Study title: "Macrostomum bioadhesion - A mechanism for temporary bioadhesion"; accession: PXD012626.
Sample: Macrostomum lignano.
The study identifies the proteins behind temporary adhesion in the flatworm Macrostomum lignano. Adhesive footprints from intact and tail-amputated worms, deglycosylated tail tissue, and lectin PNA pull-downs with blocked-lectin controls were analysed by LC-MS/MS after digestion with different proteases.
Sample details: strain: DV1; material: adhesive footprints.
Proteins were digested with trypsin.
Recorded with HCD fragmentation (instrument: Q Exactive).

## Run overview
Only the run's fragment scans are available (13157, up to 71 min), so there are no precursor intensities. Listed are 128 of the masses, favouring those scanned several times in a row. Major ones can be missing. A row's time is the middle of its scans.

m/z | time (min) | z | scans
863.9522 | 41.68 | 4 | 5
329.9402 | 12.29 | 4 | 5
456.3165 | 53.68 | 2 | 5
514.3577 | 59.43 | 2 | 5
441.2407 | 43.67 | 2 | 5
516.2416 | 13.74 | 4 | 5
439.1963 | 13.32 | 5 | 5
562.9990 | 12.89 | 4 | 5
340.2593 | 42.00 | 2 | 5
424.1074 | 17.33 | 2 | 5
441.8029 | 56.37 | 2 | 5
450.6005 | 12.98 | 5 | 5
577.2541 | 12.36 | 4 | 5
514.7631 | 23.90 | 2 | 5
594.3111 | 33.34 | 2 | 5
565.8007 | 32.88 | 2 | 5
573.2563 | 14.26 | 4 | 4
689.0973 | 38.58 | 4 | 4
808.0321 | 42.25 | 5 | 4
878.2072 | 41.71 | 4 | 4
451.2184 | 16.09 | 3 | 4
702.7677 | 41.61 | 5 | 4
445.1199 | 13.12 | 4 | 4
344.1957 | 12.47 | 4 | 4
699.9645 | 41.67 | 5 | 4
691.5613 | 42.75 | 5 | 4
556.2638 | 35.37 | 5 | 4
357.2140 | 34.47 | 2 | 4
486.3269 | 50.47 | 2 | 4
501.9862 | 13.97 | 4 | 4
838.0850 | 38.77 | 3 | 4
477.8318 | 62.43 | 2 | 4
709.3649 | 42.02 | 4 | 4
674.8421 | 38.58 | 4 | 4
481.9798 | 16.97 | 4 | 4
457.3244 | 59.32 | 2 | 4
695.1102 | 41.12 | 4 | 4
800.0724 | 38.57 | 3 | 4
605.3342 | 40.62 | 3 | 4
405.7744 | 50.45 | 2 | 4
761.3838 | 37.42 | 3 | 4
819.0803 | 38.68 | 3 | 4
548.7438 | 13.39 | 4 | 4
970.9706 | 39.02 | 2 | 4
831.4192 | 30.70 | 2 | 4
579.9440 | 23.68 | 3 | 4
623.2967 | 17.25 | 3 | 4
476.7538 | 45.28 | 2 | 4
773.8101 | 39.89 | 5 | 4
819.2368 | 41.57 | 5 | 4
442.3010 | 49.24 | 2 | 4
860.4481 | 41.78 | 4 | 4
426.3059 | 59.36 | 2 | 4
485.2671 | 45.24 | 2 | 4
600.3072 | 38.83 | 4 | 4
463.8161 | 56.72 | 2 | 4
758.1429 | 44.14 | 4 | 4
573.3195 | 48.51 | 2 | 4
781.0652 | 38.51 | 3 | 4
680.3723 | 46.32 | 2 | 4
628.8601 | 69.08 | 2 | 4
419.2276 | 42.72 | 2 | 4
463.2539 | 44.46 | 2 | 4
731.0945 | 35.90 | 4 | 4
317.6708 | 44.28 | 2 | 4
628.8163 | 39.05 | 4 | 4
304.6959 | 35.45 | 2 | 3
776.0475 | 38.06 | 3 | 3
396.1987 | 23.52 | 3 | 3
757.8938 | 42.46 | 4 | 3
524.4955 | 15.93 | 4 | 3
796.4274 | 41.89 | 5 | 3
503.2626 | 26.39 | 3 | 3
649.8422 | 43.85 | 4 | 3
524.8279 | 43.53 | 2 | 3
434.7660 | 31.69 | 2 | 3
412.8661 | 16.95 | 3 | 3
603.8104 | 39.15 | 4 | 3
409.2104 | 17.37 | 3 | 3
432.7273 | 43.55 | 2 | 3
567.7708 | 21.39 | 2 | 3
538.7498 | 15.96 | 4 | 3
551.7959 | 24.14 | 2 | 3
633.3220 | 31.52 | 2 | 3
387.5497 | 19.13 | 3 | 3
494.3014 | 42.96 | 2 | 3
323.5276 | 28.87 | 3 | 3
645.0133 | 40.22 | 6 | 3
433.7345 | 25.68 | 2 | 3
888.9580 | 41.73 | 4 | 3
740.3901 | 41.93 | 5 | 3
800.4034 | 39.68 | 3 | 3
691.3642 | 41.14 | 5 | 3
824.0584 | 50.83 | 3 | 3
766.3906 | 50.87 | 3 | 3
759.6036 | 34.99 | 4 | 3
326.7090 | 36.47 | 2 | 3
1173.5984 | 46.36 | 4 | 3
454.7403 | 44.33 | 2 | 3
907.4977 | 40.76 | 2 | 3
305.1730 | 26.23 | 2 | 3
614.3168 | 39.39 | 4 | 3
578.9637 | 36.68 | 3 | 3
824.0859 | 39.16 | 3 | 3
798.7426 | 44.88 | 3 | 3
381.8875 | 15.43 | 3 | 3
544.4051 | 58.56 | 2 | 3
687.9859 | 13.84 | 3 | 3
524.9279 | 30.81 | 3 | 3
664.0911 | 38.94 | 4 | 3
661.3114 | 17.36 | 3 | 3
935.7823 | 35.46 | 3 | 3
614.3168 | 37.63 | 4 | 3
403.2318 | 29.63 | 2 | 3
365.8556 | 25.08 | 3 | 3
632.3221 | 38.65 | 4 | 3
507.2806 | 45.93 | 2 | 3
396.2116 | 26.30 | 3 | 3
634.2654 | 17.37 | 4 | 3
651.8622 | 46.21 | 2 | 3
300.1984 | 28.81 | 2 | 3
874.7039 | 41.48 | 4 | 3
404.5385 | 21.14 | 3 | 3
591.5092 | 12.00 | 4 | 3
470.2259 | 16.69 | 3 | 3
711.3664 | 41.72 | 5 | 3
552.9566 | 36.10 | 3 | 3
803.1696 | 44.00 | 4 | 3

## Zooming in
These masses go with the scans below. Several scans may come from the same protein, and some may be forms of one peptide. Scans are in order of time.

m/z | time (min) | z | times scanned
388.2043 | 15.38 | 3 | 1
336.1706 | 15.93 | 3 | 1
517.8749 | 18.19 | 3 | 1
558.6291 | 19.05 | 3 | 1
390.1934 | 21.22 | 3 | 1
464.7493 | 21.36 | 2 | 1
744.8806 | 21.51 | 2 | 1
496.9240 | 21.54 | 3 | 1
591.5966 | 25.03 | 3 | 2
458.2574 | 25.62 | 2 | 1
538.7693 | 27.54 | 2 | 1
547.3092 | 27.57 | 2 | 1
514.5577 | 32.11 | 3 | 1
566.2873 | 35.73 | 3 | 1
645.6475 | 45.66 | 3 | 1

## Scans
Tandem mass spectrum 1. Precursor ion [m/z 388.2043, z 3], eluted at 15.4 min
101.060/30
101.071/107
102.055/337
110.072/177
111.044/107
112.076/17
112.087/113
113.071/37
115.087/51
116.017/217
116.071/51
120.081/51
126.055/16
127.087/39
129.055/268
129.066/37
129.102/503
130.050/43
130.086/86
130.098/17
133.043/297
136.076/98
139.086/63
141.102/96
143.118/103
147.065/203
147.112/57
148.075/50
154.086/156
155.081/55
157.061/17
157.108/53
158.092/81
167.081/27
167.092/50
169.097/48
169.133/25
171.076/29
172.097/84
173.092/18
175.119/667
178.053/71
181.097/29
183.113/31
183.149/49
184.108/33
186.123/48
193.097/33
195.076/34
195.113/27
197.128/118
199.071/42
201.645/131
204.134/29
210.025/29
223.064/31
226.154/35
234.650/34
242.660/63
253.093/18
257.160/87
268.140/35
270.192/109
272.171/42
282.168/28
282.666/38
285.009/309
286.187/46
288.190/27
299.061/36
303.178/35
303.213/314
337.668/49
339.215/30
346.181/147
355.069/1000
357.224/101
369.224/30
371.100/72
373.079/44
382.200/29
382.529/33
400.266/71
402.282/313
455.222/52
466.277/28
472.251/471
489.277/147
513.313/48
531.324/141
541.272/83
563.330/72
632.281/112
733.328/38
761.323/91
Top hit: RLSDC(cam)EVKR
Confidence in the match: firm
Source protein: VWFA domain-containing protein (A0A1I8G8D6)
Fragment annotation: imm. E (102.055), imm. R-NH3 (112.087), b_2-NH3²⁺ (127.087), imm. C(cam) (133.043), y_1-H2O (157.108), y_1-NH3 (158.092), y_1 (175.119), y_3²⁺ (201.645), y_4-H2O²⁺ (257.160), b_2 (270.192), y_2-NH3 (286.187), y_2 (303.213), y_5-NH3²⁺ (337.668), b_3-H2O (339.215), y_5²⁺ (346.181), b_3 (357.224), precursor-H2O³⁺ (382.200), precursor-NH3³⁺ (382.529), y_3 (402.282), b_4-NH3 (455.222), b_4 (472.251), y_4-H2O (513.313), y_4 (531.324), b_5 (632.281), a_6 (733.328), b_6 (761.323)

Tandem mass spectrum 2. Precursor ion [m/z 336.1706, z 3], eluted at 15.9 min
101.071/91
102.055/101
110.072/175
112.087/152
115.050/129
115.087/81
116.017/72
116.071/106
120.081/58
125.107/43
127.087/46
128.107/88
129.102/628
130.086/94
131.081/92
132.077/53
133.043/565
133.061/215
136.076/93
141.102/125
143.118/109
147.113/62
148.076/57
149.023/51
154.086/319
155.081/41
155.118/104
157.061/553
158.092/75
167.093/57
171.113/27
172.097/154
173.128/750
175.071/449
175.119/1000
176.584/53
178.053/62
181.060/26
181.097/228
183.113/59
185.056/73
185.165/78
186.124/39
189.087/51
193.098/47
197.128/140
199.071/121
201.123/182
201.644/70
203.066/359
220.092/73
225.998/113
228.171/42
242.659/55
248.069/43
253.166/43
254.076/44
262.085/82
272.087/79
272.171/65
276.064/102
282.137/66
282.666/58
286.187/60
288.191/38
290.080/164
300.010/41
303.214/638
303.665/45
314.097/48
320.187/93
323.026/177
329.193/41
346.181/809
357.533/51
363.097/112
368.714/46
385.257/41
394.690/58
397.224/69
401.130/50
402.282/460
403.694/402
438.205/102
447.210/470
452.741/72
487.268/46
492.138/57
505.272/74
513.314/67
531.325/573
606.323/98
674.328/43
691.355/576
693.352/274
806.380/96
Relative to scan 1, the neutral mass is about 156.10 Da lighter. Shared peaks include that scan's y_1, y_2, y_3, y_3²⁺, y_4 and y_5²⁺. Moved by the same mass: that scan's b_3 to 201.123 (b_2 here).
Top hit: LSDC(cam)EVKR
Confidence in the match: firm
Source protein: VWFA domain-containing protein (A0A1I8G8D6)
Fragment annotation: imm. E (102.055), imm. R-NH3 (112.087), imm. C(cam) (133.043), y_1-NH3 (158.092), a_2 (173.128), SD-CO internal (175.071), y_1 (175.119), b_2-H2O (183.113), SD-H2O internal (185.056), b_2 (201.123), y_3²⁺ (201.644), SD internal (203.066), VK internal (228.171), DC(cam)-CO internal (248.069), C(cam)E-CO internal (262.085), DC(cam) internal (276.064), y_2-NH3 (286.187), C(cam)E internal (290.080), y_2 (303.214), y_5²⁺ (346.181), SDC(cam) internal (363.097), y_3-NH3 (385.257), y_6-H2O²⁺ (394.690), y_3 (402.282), y_6²⁺ (403.694), y_7-H2O²⁺ (438.205), y_7²⁺ (447.210), SDC(cam)E internal (492.138), y_4-H2O (513.314), y_4 (531.325), y_5-NH3 (674.328), y_5 (691.355), y_6 (806.380)

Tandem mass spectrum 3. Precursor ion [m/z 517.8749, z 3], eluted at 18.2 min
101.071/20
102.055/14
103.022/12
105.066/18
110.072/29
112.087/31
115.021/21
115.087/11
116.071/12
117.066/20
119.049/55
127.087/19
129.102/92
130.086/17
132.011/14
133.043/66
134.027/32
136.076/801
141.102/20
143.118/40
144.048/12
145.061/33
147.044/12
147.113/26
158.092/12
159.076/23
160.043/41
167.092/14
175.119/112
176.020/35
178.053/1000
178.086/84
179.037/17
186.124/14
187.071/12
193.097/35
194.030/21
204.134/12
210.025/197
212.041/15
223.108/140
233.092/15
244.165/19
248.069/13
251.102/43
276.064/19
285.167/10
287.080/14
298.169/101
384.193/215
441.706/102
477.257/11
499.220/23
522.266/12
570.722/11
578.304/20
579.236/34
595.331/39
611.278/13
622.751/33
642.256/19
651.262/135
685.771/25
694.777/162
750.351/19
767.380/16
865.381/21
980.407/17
Top hit: YSGSC(cam)DDGDTYRR
Confidence in the match: firm
Source protein: VWFA domain-containing protein (A0A1I8G8D6)
Fragment annotation: imm. R-NH3 (112.087), SG-CO internal (117.066), imm. C(cam) (133.043), imm. Y (136.076), SG internal (145.061), y_1-NH3 (158.092), y_1 (175.119), a_2 (223.108), b_2-H2O (233.092), SC(cam) internal (248.069), b_2 (251.102), C(cam)D internal (276.064), y_4²⁺ (298.169), y_6²⁺ (384.193), y_7²⁺ (441.706), y_3-NH3 (477.257), y_8²⁺ (499.220), y_9-NH3²⁺ (570.722), y_4-NH3 (578.304), y_9²⁺ (579.236), y_4 (595.331), y_10²⁺ (622.751), y_11-H2O²⁺ (642.256), y_11²⁺ (651.262), y_12-H2O²⁺ (685.771), y_12²⁺ (694.777), y_6-NH3 (750.351), y_6 (767.380), y_7-NH3 (865.381), y_8-NH3 (980.407)

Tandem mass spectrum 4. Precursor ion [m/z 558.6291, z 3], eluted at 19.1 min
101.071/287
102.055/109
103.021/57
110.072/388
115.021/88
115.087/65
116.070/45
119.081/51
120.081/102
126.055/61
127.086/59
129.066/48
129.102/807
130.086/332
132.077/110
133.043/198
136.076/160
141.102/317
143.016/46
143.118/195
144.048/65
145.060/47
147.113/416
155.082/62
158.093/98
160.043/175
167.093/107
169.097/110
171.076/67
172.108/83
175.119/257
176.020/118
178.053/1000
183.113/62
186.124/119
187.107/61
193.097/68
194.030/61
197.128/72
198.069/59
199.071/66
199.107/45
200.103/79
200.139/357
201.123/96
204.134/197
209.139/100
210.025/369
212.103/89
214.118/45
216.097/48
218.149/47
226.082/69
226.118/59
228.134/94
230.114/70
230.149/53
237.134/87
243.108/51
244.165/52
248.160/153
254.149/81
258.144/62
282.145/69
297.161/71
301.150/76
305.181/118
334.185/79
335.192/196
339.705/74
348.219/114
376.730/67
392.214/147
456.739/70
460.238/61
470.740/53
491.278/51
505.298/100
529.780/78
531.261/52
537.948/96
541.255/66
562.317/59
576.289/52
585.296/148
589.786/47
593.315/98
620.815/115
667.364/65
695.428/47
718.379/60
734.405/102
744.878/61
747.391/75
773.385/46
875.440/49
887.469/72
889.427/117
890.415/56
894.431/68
Top hit: (cam)-KNRPNIC(cam)TQAVSTK
Confidence in the match: tentative
Other contenders: K(cam)NRPNIC(cam)TQAVSTK, speculative
The doubt is over which residue is modified.
Source protein: VWFA domain-containing protein (A0A1I8G8D6), if the peptide is right
Fragment annotation under the best match: imm. Q (101.071), y_2-NH3²⁺ (116.070), y_1-H2O (129.102), y_1-NH3 (130.086), imm. C(cam) (133.043), y_1 (147.113), b_1 (186.124), y_2-H2O (230.149), y_2 (248.160), b_5²⁺ (334.185), y_3 (335.192), b_7²⁺ (470.740), y_5 (505.298), b_9-H2O²⁺ (576.289), b_9²⁺ (585.296), b_10²⁺ (620.815), b_5 (667.364), y_7 (734.405), y_13²⁺ (744.878), y_8 (894.431)

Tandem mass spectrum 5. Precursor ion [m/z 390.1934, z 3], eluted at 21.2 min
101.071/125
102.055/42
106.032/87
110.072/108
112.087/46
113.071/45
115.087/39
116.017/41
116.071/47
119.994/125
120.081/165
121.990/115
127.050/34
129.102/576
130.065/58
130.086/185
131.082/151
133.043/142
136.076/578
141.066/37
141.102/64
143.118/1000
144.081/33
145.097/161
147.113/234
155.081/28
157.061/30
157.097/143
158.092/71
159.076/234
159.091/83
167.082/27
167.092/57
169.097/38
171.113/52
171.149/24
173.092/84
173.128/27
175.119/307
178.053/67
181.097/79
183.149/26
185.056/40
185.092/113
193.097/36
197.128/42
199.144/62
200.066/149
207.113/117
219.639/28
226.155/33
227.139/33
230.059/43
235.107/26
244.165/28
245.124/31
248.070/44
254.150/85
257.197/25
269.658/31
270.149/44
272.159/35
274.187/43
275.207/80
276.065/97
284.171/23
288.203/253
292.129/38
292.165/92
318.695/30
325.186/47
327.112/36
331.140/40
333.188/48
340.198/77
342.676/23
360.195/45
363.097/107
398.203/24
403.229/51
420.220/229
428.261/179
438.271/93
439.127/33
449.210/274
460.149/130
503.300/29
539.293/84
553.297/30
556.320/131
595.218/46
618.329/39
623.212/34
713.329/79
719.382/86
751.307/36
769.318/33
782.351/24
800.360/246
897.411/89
Top hit: TGLPSC(cam)DYKK
Confidence in the match: firm
Source protein: VWFA domain-containing protein (A0A1I8G8D6)
Fragment annotation: y_1-H2O (129.102), y_1-NH3 (130.086), a_2 (131.082), imm. C(cam) (133.043), imm. Y (136.076), b_2-H2O (141.066), y_1 (147.113), b_2 (159.076), y_3²⁺ (219.639), a_3 (244.165), b_3-H2O (254.150), y_2-H2O (257.197), b_3 (272.159), y_2 (275.207), SC(cam)D internal (363.097), y_3 (438.271), C(cam)DY internal (439.127), y_7²⁺ (449.210), PSC(cam)D internal (460.149), y_4 (553.297), PSC(cam)DY internal (623.212), y_5 (713.329), PSC(cam)DYK internal (751.307), y_6-H2O (782.351), y_6 (800.360), y_7 (897.411)

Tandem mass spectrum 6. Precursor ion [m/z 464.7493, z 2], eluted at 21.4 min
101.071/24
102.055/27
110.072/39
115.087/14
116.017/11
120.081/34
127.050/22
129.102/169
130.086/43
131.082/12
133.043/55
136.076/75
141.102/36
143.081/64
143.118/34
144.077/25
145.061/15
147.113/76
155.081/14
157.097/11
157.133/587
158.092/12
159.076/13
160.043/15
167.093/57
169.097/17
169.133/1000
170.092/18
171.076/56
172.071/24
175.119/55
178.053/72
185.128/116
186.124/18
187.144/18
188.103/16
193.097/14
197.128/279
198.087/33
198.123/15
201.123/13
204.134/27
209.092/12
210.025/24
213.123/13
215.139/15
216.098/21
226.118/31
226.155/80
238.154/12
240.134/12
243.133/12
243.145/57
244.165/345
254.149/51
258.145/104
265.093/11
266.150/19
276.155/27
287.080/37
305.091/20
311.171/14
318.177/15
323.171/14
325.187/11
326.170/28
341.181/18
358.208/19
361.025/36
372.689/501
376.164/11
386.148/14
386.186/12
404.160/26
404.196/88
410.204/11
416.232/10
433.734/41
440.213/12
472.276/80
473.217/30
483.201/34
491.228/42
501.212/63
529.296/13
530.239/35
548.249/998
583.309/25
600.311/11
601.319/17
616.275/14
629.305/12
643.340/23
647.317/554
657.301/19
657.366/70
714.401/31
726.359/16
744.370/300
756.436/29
Top hit: AIPVGSC(cam)PK
Confidence in the match: firm
Source protein: VWFA domain-containing protein (A0A1I8G8D6)
Fragment annotation: GS-H2O internal (127.050), y_1-H2O (129.102), y_1-NH3 (130.086), imm. C(cam) (133.043), GS internal (145.061), y_1 (147.113), VG internal (157.097), a_2 (157.133), PV-CO internal (169.133), b_2 (185.128), PV internal (197.128), y_2-H2O (226.155), y_2 (244.165), PVG internal (254.149), GSC(cam)-H2O internal (287.080), GSC(cam) internal (305.091), PVGS internal (341.181), y_7²⁺ (372.689), y_3-H2O (386.186), VGSC(cam) internal (404.160), y_3 (404.196), y_4-H2O (473.217), y_4 (491.228), PVGSC(cam) internal (501.212), y_5-H2O (530.239), y_5 (548.249), y_6-H2O (629.305), y_6 (647.317), y_7-H2O (726.359), y_7 (744.370)

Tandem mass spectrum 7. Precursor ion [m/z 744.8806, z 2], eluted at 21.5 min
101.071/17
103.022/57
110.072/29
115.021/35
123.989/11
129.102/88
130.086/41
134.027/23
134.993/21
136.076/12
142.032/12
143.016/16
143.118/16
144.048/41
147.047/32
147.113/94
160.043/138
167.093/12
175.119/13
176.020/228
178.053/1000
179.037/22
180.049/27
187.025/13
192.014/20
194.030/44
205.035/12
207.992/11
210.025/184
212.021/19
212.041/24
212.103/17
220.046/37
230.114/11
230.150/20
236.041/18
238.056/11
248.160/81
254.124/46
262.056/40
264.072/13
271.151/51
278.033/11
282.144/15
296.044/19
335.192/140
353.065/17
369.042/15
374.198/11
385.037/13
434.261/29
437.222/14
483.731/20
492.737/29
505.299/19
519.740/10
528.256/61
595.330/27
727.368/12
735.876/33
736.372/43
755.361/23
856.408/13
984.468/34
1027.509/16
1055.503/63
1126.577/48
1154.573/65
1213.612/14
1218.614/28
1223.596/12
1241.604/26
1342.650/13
Top hit: NRPNIC(cam)TQAVSTK
Confidence in the match: firm
Source protein: VWFA domain-containing protein (A0A1I8G8D6)
Fragment annotation: imm. Q (101.071), y_1-H2O (129.102), y_1-NH3 (130.086), y_1 (147.113), y_2-H2O (230.150), y_2 (248.160), b_2-NH3 (254.124), b_2 (271.151), y_3 (335.192), y_4 (434.261), b_8-H2O²⁺ (483.731), b_8²⁺ (492.737), y_5 (505.299), b_9-NH3²⁺ (519.740), b_9²⁺ (528.256), b_5 (595.330), a_6 (727.368), precursor-H2O²⁺ (735.876), precursor-NH3²⁺ (736.372), b_6 (755.361), b_7 (856.408), b_8 (984.468), a_9 (1027.509), b_9 (1055.503), a_10 (1126.577), b_10 (1154.573), a_11 (1213.612), y_11 (1218.614), b_11-H2O (1223.596), b_11 (1241.604), b_12 (1342.650)

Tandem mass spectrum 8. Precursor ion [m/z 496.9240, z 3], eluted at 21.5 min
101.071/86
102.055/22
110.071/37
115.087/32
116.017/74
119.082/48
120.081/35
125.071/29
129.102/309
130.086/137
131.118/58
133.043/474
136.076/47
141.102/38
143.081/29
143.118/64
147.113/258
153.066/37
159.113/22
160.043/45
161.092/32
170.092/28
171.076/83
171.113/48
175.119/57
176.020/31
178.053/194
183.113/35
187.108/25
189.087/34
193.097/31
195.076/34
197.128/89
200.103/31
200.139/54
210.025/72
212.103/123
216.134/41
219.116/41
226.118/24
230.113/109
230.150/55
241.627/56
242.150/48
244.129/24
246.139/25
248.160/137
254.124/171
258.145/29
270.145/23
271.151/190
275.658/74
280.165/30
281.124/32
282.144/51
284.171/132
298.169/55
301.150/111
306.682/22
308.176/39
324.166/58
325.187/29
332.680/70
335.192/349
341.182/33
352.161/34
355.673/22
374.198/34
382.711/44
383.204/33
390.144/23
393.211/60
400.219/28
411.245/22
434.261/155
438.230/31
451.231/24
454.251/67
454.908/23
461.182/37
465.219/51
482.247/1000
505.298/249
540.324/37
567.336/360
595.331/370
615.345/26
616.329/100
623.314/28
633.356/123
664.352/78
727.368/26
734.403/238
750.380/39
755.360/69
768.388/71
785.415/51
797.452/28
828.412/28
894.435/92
Same neutral mass as scan 7, in a different charge state and at about the same time. Shared peaks include scan 7's b_2, b_5, b_6, y_1, y_2, y_3, y_4 and y_5.
Top hit: NRPNIC(cam)TQAVSTK
Confidence in the match: firm
Source protein: VWFA domain-containing protein (A0A1I8G8D6)
Fragment annotation: imm. Q (101.071), y_1-H2O (129.102), y_1-NH3 (130.086), imm. C(cam) (133.043), AV-CO internal (143.118), y_1 (147.113), VS-CO internal (159.113), ST-CO internal (161.092), ST-H2O internal (171.076), AV internal (171.113), VS internal (187.108), ST internal (189.087), QA internal (200.103), PN internal (212.103), TQ internal (230.113), y_2-H2O (230.150), b_4²⁺ (241.627), y_2 (248.160), b_2-NH3 (254.124), AVS internal (258.145), b_2 (271.151), b_5²⁺ (298.169), TQA internal (301.150), y_6-H2O²⁺ (308.176), PNI internal (325.187), y_3 (335.192), C(cam)TQ internal (390.144), TQAV internal (400.219), y_4 (434.261), a_4 (454.251), C(cam)TQA internal (461.182), b_4-NH3 (465.219), b_4 (482.247), y_5 (505.298), a_5 (567.336), b_5 (595.331), y_6-H2O (615.345), y_6-NH3 (616.329), y_6 (633.356), a_6 (727.368), y_7 (734.403), b_6 (755.360), y_8 (894.435)

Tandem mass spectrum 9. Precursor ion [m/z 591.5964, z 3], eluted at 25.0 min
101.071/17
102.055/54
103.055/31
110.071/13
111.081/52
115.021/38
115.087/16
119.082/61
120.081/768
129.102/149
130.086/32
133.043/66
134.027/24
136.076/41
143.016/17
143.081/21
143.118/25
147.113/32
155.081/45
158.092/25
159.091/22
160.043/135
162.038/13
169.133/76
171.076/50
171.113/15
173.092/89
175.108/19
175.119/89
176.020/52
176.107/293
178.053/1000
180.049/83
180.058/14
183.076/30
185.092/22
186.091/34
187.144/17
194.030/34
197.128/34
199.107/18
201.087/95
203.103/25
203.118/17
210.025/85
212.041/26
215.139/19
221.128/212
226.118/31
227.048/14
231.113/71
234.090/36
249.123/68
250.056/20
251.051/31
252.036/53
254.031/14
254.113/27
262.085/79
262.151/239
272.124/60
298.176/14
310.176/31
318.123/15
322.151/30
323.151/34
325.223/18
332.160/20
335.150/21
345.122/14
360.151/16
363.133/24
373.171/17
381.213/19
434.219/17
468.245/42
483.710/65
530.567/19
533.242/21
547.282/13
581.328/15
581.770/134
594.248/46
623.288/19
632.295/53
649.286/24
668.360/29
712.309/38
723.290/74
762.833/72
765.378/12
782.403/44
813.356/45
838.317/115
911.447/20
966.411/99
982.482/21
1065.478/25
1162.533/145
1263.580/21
Top hit: FTTC(cam)TPVKDEC(cam)VC(cam)R
Confidence in the match: firm
Source protein: VWFA domain-containing protein (A0A1I8G8D6)
Fragment annotation: imm. E (102.055), imm. F (120.081), imm. C(cam) (133.043), y_1-NH3 (158.092), y_1 (175.119), a_2 (221.128), b_2-H2O (231.113), b_2 (249.123), TPV internal (298.176), y_2-NH3 (318.123), PVK internal (325.223), b_3-H2O (332.160), y_2 (335.150), TTC(cam)-H2O internal (345.122), TTC(cam) internal (363.133), KDE internal (373.171), y_3 (434.219), y_7²⁺ (483.710), y_8²⁺ (533.242), y_9²⁺ (581.770), y_4 (594.248), y_10-H2O²⁺ (623.288), y_10²⁺ (632.295), y_11²⁺ (712.309), y_5 (723.290), y_12²⁺ (762.833), y_13²⁺ (813.356), y_6 (838.317), y_7 (966.411), y_8 (1065.478), y_9 (1162.533), y_10 (1263.580)

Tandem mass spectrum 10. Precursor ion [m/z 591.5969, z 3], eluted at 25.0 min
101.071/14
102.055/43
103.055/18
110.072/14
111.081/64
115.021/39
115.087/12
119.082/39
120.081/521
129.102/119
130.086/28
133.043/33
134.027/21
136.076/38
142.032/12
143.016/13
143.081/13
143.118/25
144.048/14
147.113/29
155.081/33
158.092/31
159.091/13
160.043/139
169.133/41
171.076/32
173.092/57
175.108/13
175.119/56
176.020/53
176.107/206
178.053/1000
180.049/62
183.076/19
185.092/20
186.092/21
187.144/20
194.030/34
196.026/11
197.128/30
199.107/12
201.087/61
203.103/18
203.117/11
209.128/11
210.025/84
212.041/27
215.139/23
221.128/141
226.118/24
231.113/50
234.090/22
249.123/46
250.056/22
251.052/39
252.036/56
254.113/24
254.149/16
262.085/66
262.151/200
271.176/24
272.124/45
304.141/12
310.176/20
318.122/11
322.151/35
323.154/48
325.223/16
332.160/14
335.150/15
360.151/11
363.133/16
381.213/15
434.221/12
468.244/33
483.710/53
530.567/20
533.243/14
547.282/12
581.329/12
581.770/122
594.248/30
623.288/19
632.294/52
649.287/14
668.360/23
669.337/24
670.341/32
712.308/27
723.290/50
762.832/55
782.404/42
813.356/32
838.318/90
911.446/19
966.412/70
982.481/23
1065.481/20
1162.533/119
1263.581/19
Same precursor as scan 9 and at about the same time. Recurring here: scan 9's y_8²⁺, y_9, y_9²⁺, y_10, y_10²⁺, y_11²⁺, y_12²⁺ and y_13²⁺.
Top hit: FTTC(cam)TPVKDEC(cam)VC(cam)R
Confidence in the match: firm
Source protein: VWFA domain-containing protein (A0A1I8G8D6)
Fragment annotation: imm. E (102.055), imm. F (120.081), imm. C(cam) (133.043), y_1-NH3 (158.092), y_1 (175.119), a_2 (221.128), b_2-H2O (231.113), b_2 (249.123), y_2-NH3 (318.122), PVK internal (325.223), b_3-H2O (332.160), y_2 (335.150), TTC(cam) internal (363.133), y_3 (434.221), y_7²⁺ (483.710), y_8²⁺ (533.243), y_9²⁺ (581.770), y_4 (594.248), y_10-H2O²⁺ (623.288), y_10²⁺ (632.294), y_11²⁺ (712.308), y_5 (723.290), y_12²⁺ (762.832), y_13²⁺ (813.356), y_6 (838.318), y_7 (966.412), y_8 (1065.481), y_9 (1162.533), y_10 (1263.581)

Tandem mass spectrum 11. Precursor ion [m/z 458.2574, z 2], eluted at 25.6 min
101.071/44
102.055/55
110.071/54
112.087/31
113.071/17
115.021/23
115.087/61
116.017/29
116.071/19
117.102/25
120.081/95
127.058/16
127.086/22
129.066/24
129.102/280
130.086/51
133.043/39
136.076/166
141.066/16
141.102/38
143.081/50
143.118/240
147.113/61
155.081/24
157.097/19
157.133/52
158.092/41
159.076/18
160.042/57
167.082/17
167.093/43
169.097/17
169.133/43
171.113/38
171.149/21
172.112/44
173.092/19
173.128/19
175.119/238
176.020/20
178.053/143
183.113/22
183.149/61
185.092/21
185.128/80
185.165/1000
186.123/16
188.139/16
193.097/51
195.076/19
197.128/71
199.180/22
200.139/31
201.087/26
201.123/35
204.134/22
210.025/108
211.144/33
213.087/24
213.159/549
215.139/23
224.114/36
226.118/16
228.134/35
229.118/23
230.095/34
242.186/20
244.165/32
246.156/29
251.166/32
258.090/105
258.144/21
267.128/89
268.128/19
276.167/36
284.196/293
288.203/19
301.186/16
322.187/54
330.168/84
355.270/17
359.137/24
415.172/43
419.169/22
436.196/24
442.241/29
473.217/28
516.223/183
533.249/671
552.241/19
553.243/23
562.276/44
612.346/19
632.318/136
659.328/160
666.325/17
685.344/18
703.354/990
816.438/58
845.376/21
Top hit: VIAVPC(cam)TR
Confidence in the match: firm
Source protein: VWFA domain-containing protein (A0A1I8G8D6)
Fragment annotation: imm. R-NH3 (112.087), imm. C(cam) (133.043), AV-CO internal (143.118), IA-CO internal (157.133), y_1-NH3 (158.092), VP-CO internal (169.133), AV internal (171.113), y_1 (175.119), IA internal (185.128), a_2 (185.165), VP internal (197.128), b_2 (213.159), PC(cam)-CO internal (230.095), PC(cam) internal (258.090), y_4²⁺ (267.128), y_2 (276.167), b_3 (284.196), PC(cam)T internal (359.137), y_3-NH3 (419.169), y_3 (436.196), y_4-NH3 (516.223), y_4 (533.249), y_5 (632.318), y_6-H2O (685.344), y_6 (703.354), y_7 (816.438)

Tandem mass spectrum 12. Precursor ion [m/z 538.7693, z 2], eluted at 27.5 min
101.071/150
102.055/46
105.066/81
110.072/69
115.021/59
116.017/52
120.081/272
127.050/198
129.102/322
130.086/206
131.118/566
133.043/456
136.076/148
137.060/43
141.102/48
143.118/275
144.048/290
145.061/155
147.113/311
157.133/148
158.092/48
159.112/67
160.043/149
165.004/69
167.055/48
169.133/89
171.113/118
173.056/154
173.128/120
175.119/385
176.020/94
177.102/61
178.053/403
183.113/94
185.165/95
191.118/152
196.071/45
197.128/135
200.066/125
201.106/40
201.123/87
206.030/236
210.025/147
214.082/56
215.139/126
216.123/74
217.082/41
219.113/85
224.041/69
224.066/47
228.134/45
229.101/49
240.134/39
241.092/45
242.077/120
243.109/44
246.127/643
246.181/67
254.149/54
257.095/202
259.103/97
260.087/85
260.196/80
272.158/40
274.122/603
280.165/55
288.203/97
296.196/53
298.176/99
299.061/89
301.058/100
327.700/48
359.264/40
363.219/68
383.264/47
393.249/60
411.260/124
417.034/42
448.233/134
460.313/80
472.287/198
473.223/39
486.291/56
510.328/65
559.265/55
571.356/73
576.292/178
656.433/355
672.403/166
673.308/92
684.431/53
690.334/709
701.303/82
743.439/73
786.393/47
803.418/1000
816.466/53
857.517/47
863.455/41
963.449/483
Top hit: IC(cam)INQC(cam)IR
Confidence in the match: firm
Source protein: VWFA domain-containing protein (A0A1I8G8D6)
Fragment annotation: imm. Q (101.071), imm. C(cam) (133.043), y_1-NH3 (158.092), y_1 (175.119), a_2 (246.127), b_2 (274.122), y_2 (288.203), y_3 (448.233), y_4-NH3 (559.265), y_4 (576.292), y_5-NH3 (673.308), y_5 (690.334), y_6-NH3 (786.393), y_6 (803.418), y_7 (963.449)

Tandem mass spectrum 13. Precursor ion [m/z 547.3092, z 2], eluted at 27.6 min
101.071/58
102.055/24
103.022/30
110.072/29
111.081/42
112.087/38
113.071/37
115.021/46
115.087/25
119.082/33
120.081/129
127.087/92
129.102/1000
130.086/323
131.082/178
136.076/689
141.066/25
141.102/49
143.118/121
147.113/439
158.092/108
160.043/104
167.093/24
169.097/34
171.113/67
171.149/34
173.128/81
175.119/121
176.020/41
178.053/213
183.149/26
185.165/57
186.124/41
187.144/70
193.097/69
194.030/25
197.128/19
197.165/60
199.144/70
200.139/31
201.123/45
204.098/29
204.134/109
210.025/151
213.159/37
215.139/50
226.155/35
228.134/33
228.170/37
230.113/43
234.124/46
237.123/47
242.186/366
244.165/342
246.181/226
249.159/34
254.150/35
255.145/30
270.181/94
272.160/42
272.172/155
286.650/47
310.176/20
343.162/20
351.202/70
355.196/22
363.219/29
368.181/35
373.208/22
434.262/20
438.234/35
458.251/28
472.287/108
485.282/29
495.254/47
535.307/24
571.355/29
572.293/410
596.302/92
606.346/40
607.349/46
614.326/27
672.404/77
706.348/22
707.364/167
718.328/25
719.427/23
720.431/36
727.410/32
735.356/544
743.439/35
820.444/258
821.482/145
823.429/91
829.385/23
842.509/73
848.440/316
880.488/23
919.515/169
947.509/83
Top hit: (cam)-RPFNYIVK
Confidence in the match: fair
Source protein: VWFA domain-containing protein (A0A1I8G8D6), if the peptide is right
Fragment annotation: imm. R-NH3 (112.087), imm. F (120.081), y_1-H2O (129.102), y_1-NH3 (130.086), imm. Y (136.076), y_1 (147.113), y_2-H2O (228.170), y_2 (246.181), b_4²⁺ (286.650), y_5-NH3²⁺ (310.176), b_5²⁺ (368.181), b_3 (458.251), b_4 (572.293), a_5 (707.364), b_5-NH3 (718.328), b_5 (735.356), a_6 (820.444), b_6 (848.440), y_7 (880.488), a_7 (919.515), b_7 (947.509)

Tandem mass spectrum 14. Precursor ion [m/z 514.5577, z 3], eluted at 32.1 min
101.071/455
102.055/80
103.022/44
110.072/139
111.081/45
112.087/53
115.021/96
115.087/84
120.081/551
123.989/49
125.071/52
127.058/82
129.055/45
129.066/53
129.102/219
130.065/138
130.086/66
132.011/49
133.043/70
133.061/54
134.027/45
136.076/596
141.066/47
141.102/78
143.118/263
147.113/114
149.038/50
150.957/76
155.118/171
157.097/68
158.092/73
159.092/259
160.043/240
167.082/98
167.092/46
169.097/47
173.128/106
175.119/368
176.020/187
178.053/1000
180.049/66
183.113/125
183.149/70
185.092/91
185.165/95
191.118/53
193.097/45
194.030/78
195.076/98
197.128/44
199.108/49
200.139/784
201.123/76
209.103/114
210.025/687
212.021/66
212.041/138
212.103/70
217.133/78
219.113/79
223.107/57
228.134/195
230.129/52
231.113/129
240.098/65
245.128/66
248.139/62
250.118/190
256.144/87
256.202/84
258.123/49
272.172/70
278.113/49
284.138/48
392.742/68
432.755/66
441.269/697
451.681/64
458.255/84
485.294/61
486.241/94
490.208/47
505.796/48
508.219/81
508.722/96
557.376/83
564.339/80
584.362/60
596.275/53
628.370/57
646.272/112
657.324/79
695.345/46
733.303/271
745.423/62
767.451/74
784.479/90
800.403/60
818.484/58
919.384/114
Top hit: QFYSPWSC(cam)SSHR
Confidence in the match: firm
Source protein: VWFA domain-containing protein (A0A1I8G8D6)
Fragment annotation: a_1 (101.071), imm. H (110.072), imm. R-NH3 (112.087), imm. F (120.081), imm. C(cam) (133.043), imm. Y (136.076), y_1-NH3 (158.092), imm. W (159.092), y_1 (175.119), a_2 (248.139), b_2-H2O (258.123), y_7-NH3²⁺ (451.681), y_4 (486.241), b_4-H2O (508.219), y_8²⁺ (508.722), y_5 (646.272), y_6 (733.303), y_7 (919.384)

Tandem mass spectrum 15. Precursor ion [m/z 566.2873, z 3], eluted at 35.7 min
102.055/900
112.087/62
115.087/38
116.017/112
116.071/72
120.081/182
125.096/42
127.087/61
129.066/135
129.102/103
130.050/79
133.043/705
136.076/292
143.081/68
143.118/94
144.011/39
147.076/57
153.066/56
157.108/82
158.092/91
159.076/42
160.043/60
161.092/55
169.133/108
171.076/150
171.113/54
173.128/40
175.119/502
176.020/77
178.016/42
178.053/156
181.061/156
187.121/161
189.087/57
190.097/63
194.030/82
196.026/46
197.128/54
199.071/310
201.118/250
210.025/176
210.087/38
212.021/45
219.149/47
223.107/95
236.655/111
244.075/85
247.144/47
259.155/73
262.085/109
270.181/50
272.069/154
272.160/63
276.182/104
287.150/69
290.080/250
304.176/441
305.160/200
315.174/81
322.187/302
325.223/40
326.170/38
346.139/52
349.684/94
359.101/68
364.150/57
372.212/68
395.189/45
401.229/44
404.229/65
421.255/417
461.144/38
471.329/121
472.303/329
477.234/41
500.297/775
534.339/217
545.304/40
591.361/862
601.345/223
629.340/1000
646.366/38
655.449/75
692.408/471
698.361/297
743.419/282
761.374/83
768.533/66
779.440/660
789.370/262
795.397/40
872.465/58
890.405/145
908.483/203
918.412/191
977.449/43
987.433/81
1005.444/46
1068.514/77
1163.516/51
Top hit: RFPVEC(cam)ESTGLVFR
Confidence in the match: firm
Source protein: VWFA domain-containing protein (A0A1I8G8D6)
Fragment annotation: imm. E (102.055), imm. R-NH3 (112.087), imm. F (120.081), imm. C(cam) (133.043), GL-CO internal (143.118), y_1-H2O (157.108), y_1-NH3 (158.092), TG internal (159.076), ST-CO internal (161.092), PV-CO internal (169.133), ST-H2O internal (171.076), GL internal (171.113), y_1 (175.119), ST internal (189.087), PV internal (197.128), b_3²⁺ (201.118), VF-CO internal (219.149), VF internal (247.144), EC(cam)-CO internal (262.085), GLV internal (270.181), EC(cam)-H2O internal (272.069), TGL internal (272.160), a_2 (276.182), b_2-NH3 (287.150), EC(cam) internal (290.080), b_2 (304.176), y_2-NH3 (305.160), b_5²⁺ (315.174), y_2 (322.187), PVE internal (326.170), b_6²⁺ (395.189), b_3 (401.229), y_3-NH3 (404.229), y_3 (421.255), a_4 (472.303), b_4 (500.297), y_4 (534.339), y_5 (591.361), a_5 (601.345), b_5 (629.340), y_6 (692.408), a_6 (761.374), y_7 (779.440), b_6 (789.370), y_8 (908.483), b_7 (918.412), a_8 (977.449), b_8-H2O (987.433), b_8 (1005.444), y_9 (1068.514), b_10 (1163.516)

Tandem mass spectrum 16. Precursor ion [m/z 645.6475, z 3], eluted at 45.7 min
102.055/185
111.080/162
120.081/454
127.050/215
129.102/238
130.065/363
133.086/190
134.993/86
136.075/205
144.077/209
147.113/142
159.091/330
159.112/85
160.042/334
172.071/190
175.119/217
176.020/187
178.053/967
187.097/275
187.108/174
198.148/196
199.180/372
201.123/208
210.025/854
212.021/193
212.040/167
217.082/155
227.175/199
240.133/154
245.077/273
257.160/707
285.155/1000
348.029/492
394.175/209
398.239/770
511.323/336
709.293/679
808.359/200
Top hit: (cam)-NILIWSVDEVSNNC(cam)SK
Confidence in the match: good
Source protein: VWFA domain-containing protein (A0A1I8G8D6)
Fragment annotation: imm. E (102.055), y_1-H2O (129.102), a_1 (144.077), y_1 (147.113), imm. W (159.091), b_1 (172.071), a_2 (257.160), b_2 (285.155), y_3 (394.175), b_3 (398.239), b_4 (511.323), y_6 (709.293), y_7 (808.359)

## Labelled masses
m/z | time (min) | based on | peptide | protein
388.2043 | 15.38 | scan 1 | RLSDC(cam)EVKR | VWFA domain-containing protein (A0A1I8G8D6)
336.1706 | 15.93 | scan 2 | LSDC(cam)EVKR | VWFA domain-containing protein (A0A1I8G8D6)
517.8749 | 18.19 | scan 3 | YSGSC(cam)DDGDTYRR | VWFA domain-containing protein (A0A1I8G8D6)
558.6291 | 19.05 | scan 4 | (cam)-KNRPNIC(cam)TQAVSTK (only a guess) | VWFA domain-containing protein (A0A1I8G8D6), if the peptide is right
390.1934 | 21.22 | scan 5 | TGLPSC(cam)DYKK | VWFA domain-containing protein (A0A1I8G8D6)
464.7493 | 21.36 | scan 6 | AIPVGSC(cam)PK | VWFA domain-containing protein (A0A1I8G8D6)
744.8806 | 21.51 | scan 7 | NRPNIC(cam)TQAVSTK | VWFA domain-containing protein (A0A1I8G8D6)
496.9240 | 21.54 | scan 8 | NRPNIC(cam)TQAVSTK | VWFA domain-containing protein (A0A1I8G8D6)
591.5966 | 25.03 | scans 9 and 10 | FTTC(cam)TPVKDEC(cam)VC(cam)R | VWFA domain-containing protein (A0A1I8G8D6)
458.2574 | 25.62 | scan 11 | VIAVPC(cam)TR | VWFA domain-containing protein (A0A1I8G8D6)
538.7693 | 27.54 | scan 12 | IC(cam)INQC(cam)IR | VWFA domain-containing protein (A0A1I8G8D6)
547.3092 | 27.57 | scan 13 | (cam)-RPFNYIVK (uncertain) | VWFA domain-containing protein (A0A1I8G8D6), if the peptide is right
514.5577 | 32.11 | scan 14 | QFYSPWSC(cam)SSHR | VWFA domain-containing protein (A0A1I8G8D6)
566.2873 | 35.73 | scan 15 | RFPVEC(cam)ESTGLVFR | VWFA domain-containing protein (A0A1I8G8D6)
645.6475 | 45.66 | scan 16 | (cam)-NILIWSVDEVSNNC(cam)SK | VWFA domain-containing protein (A0A1I8G8D6)

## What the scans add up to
- Scans 1, 2, 3, 5, 6, 7, 8, 9, 10, 11, 12, 14, 15 and 16: 12 peptides of VWFA domain-containing protein (A0A1I8G8D6). These scans cover residues 500-515, 521-528, 531-542, 609-621, 634-642, 685-697, 710-719, 770-777, 783-796, 851-864 and 881-889 of its 6131 residues. Scans 4 and 13 may belong here too.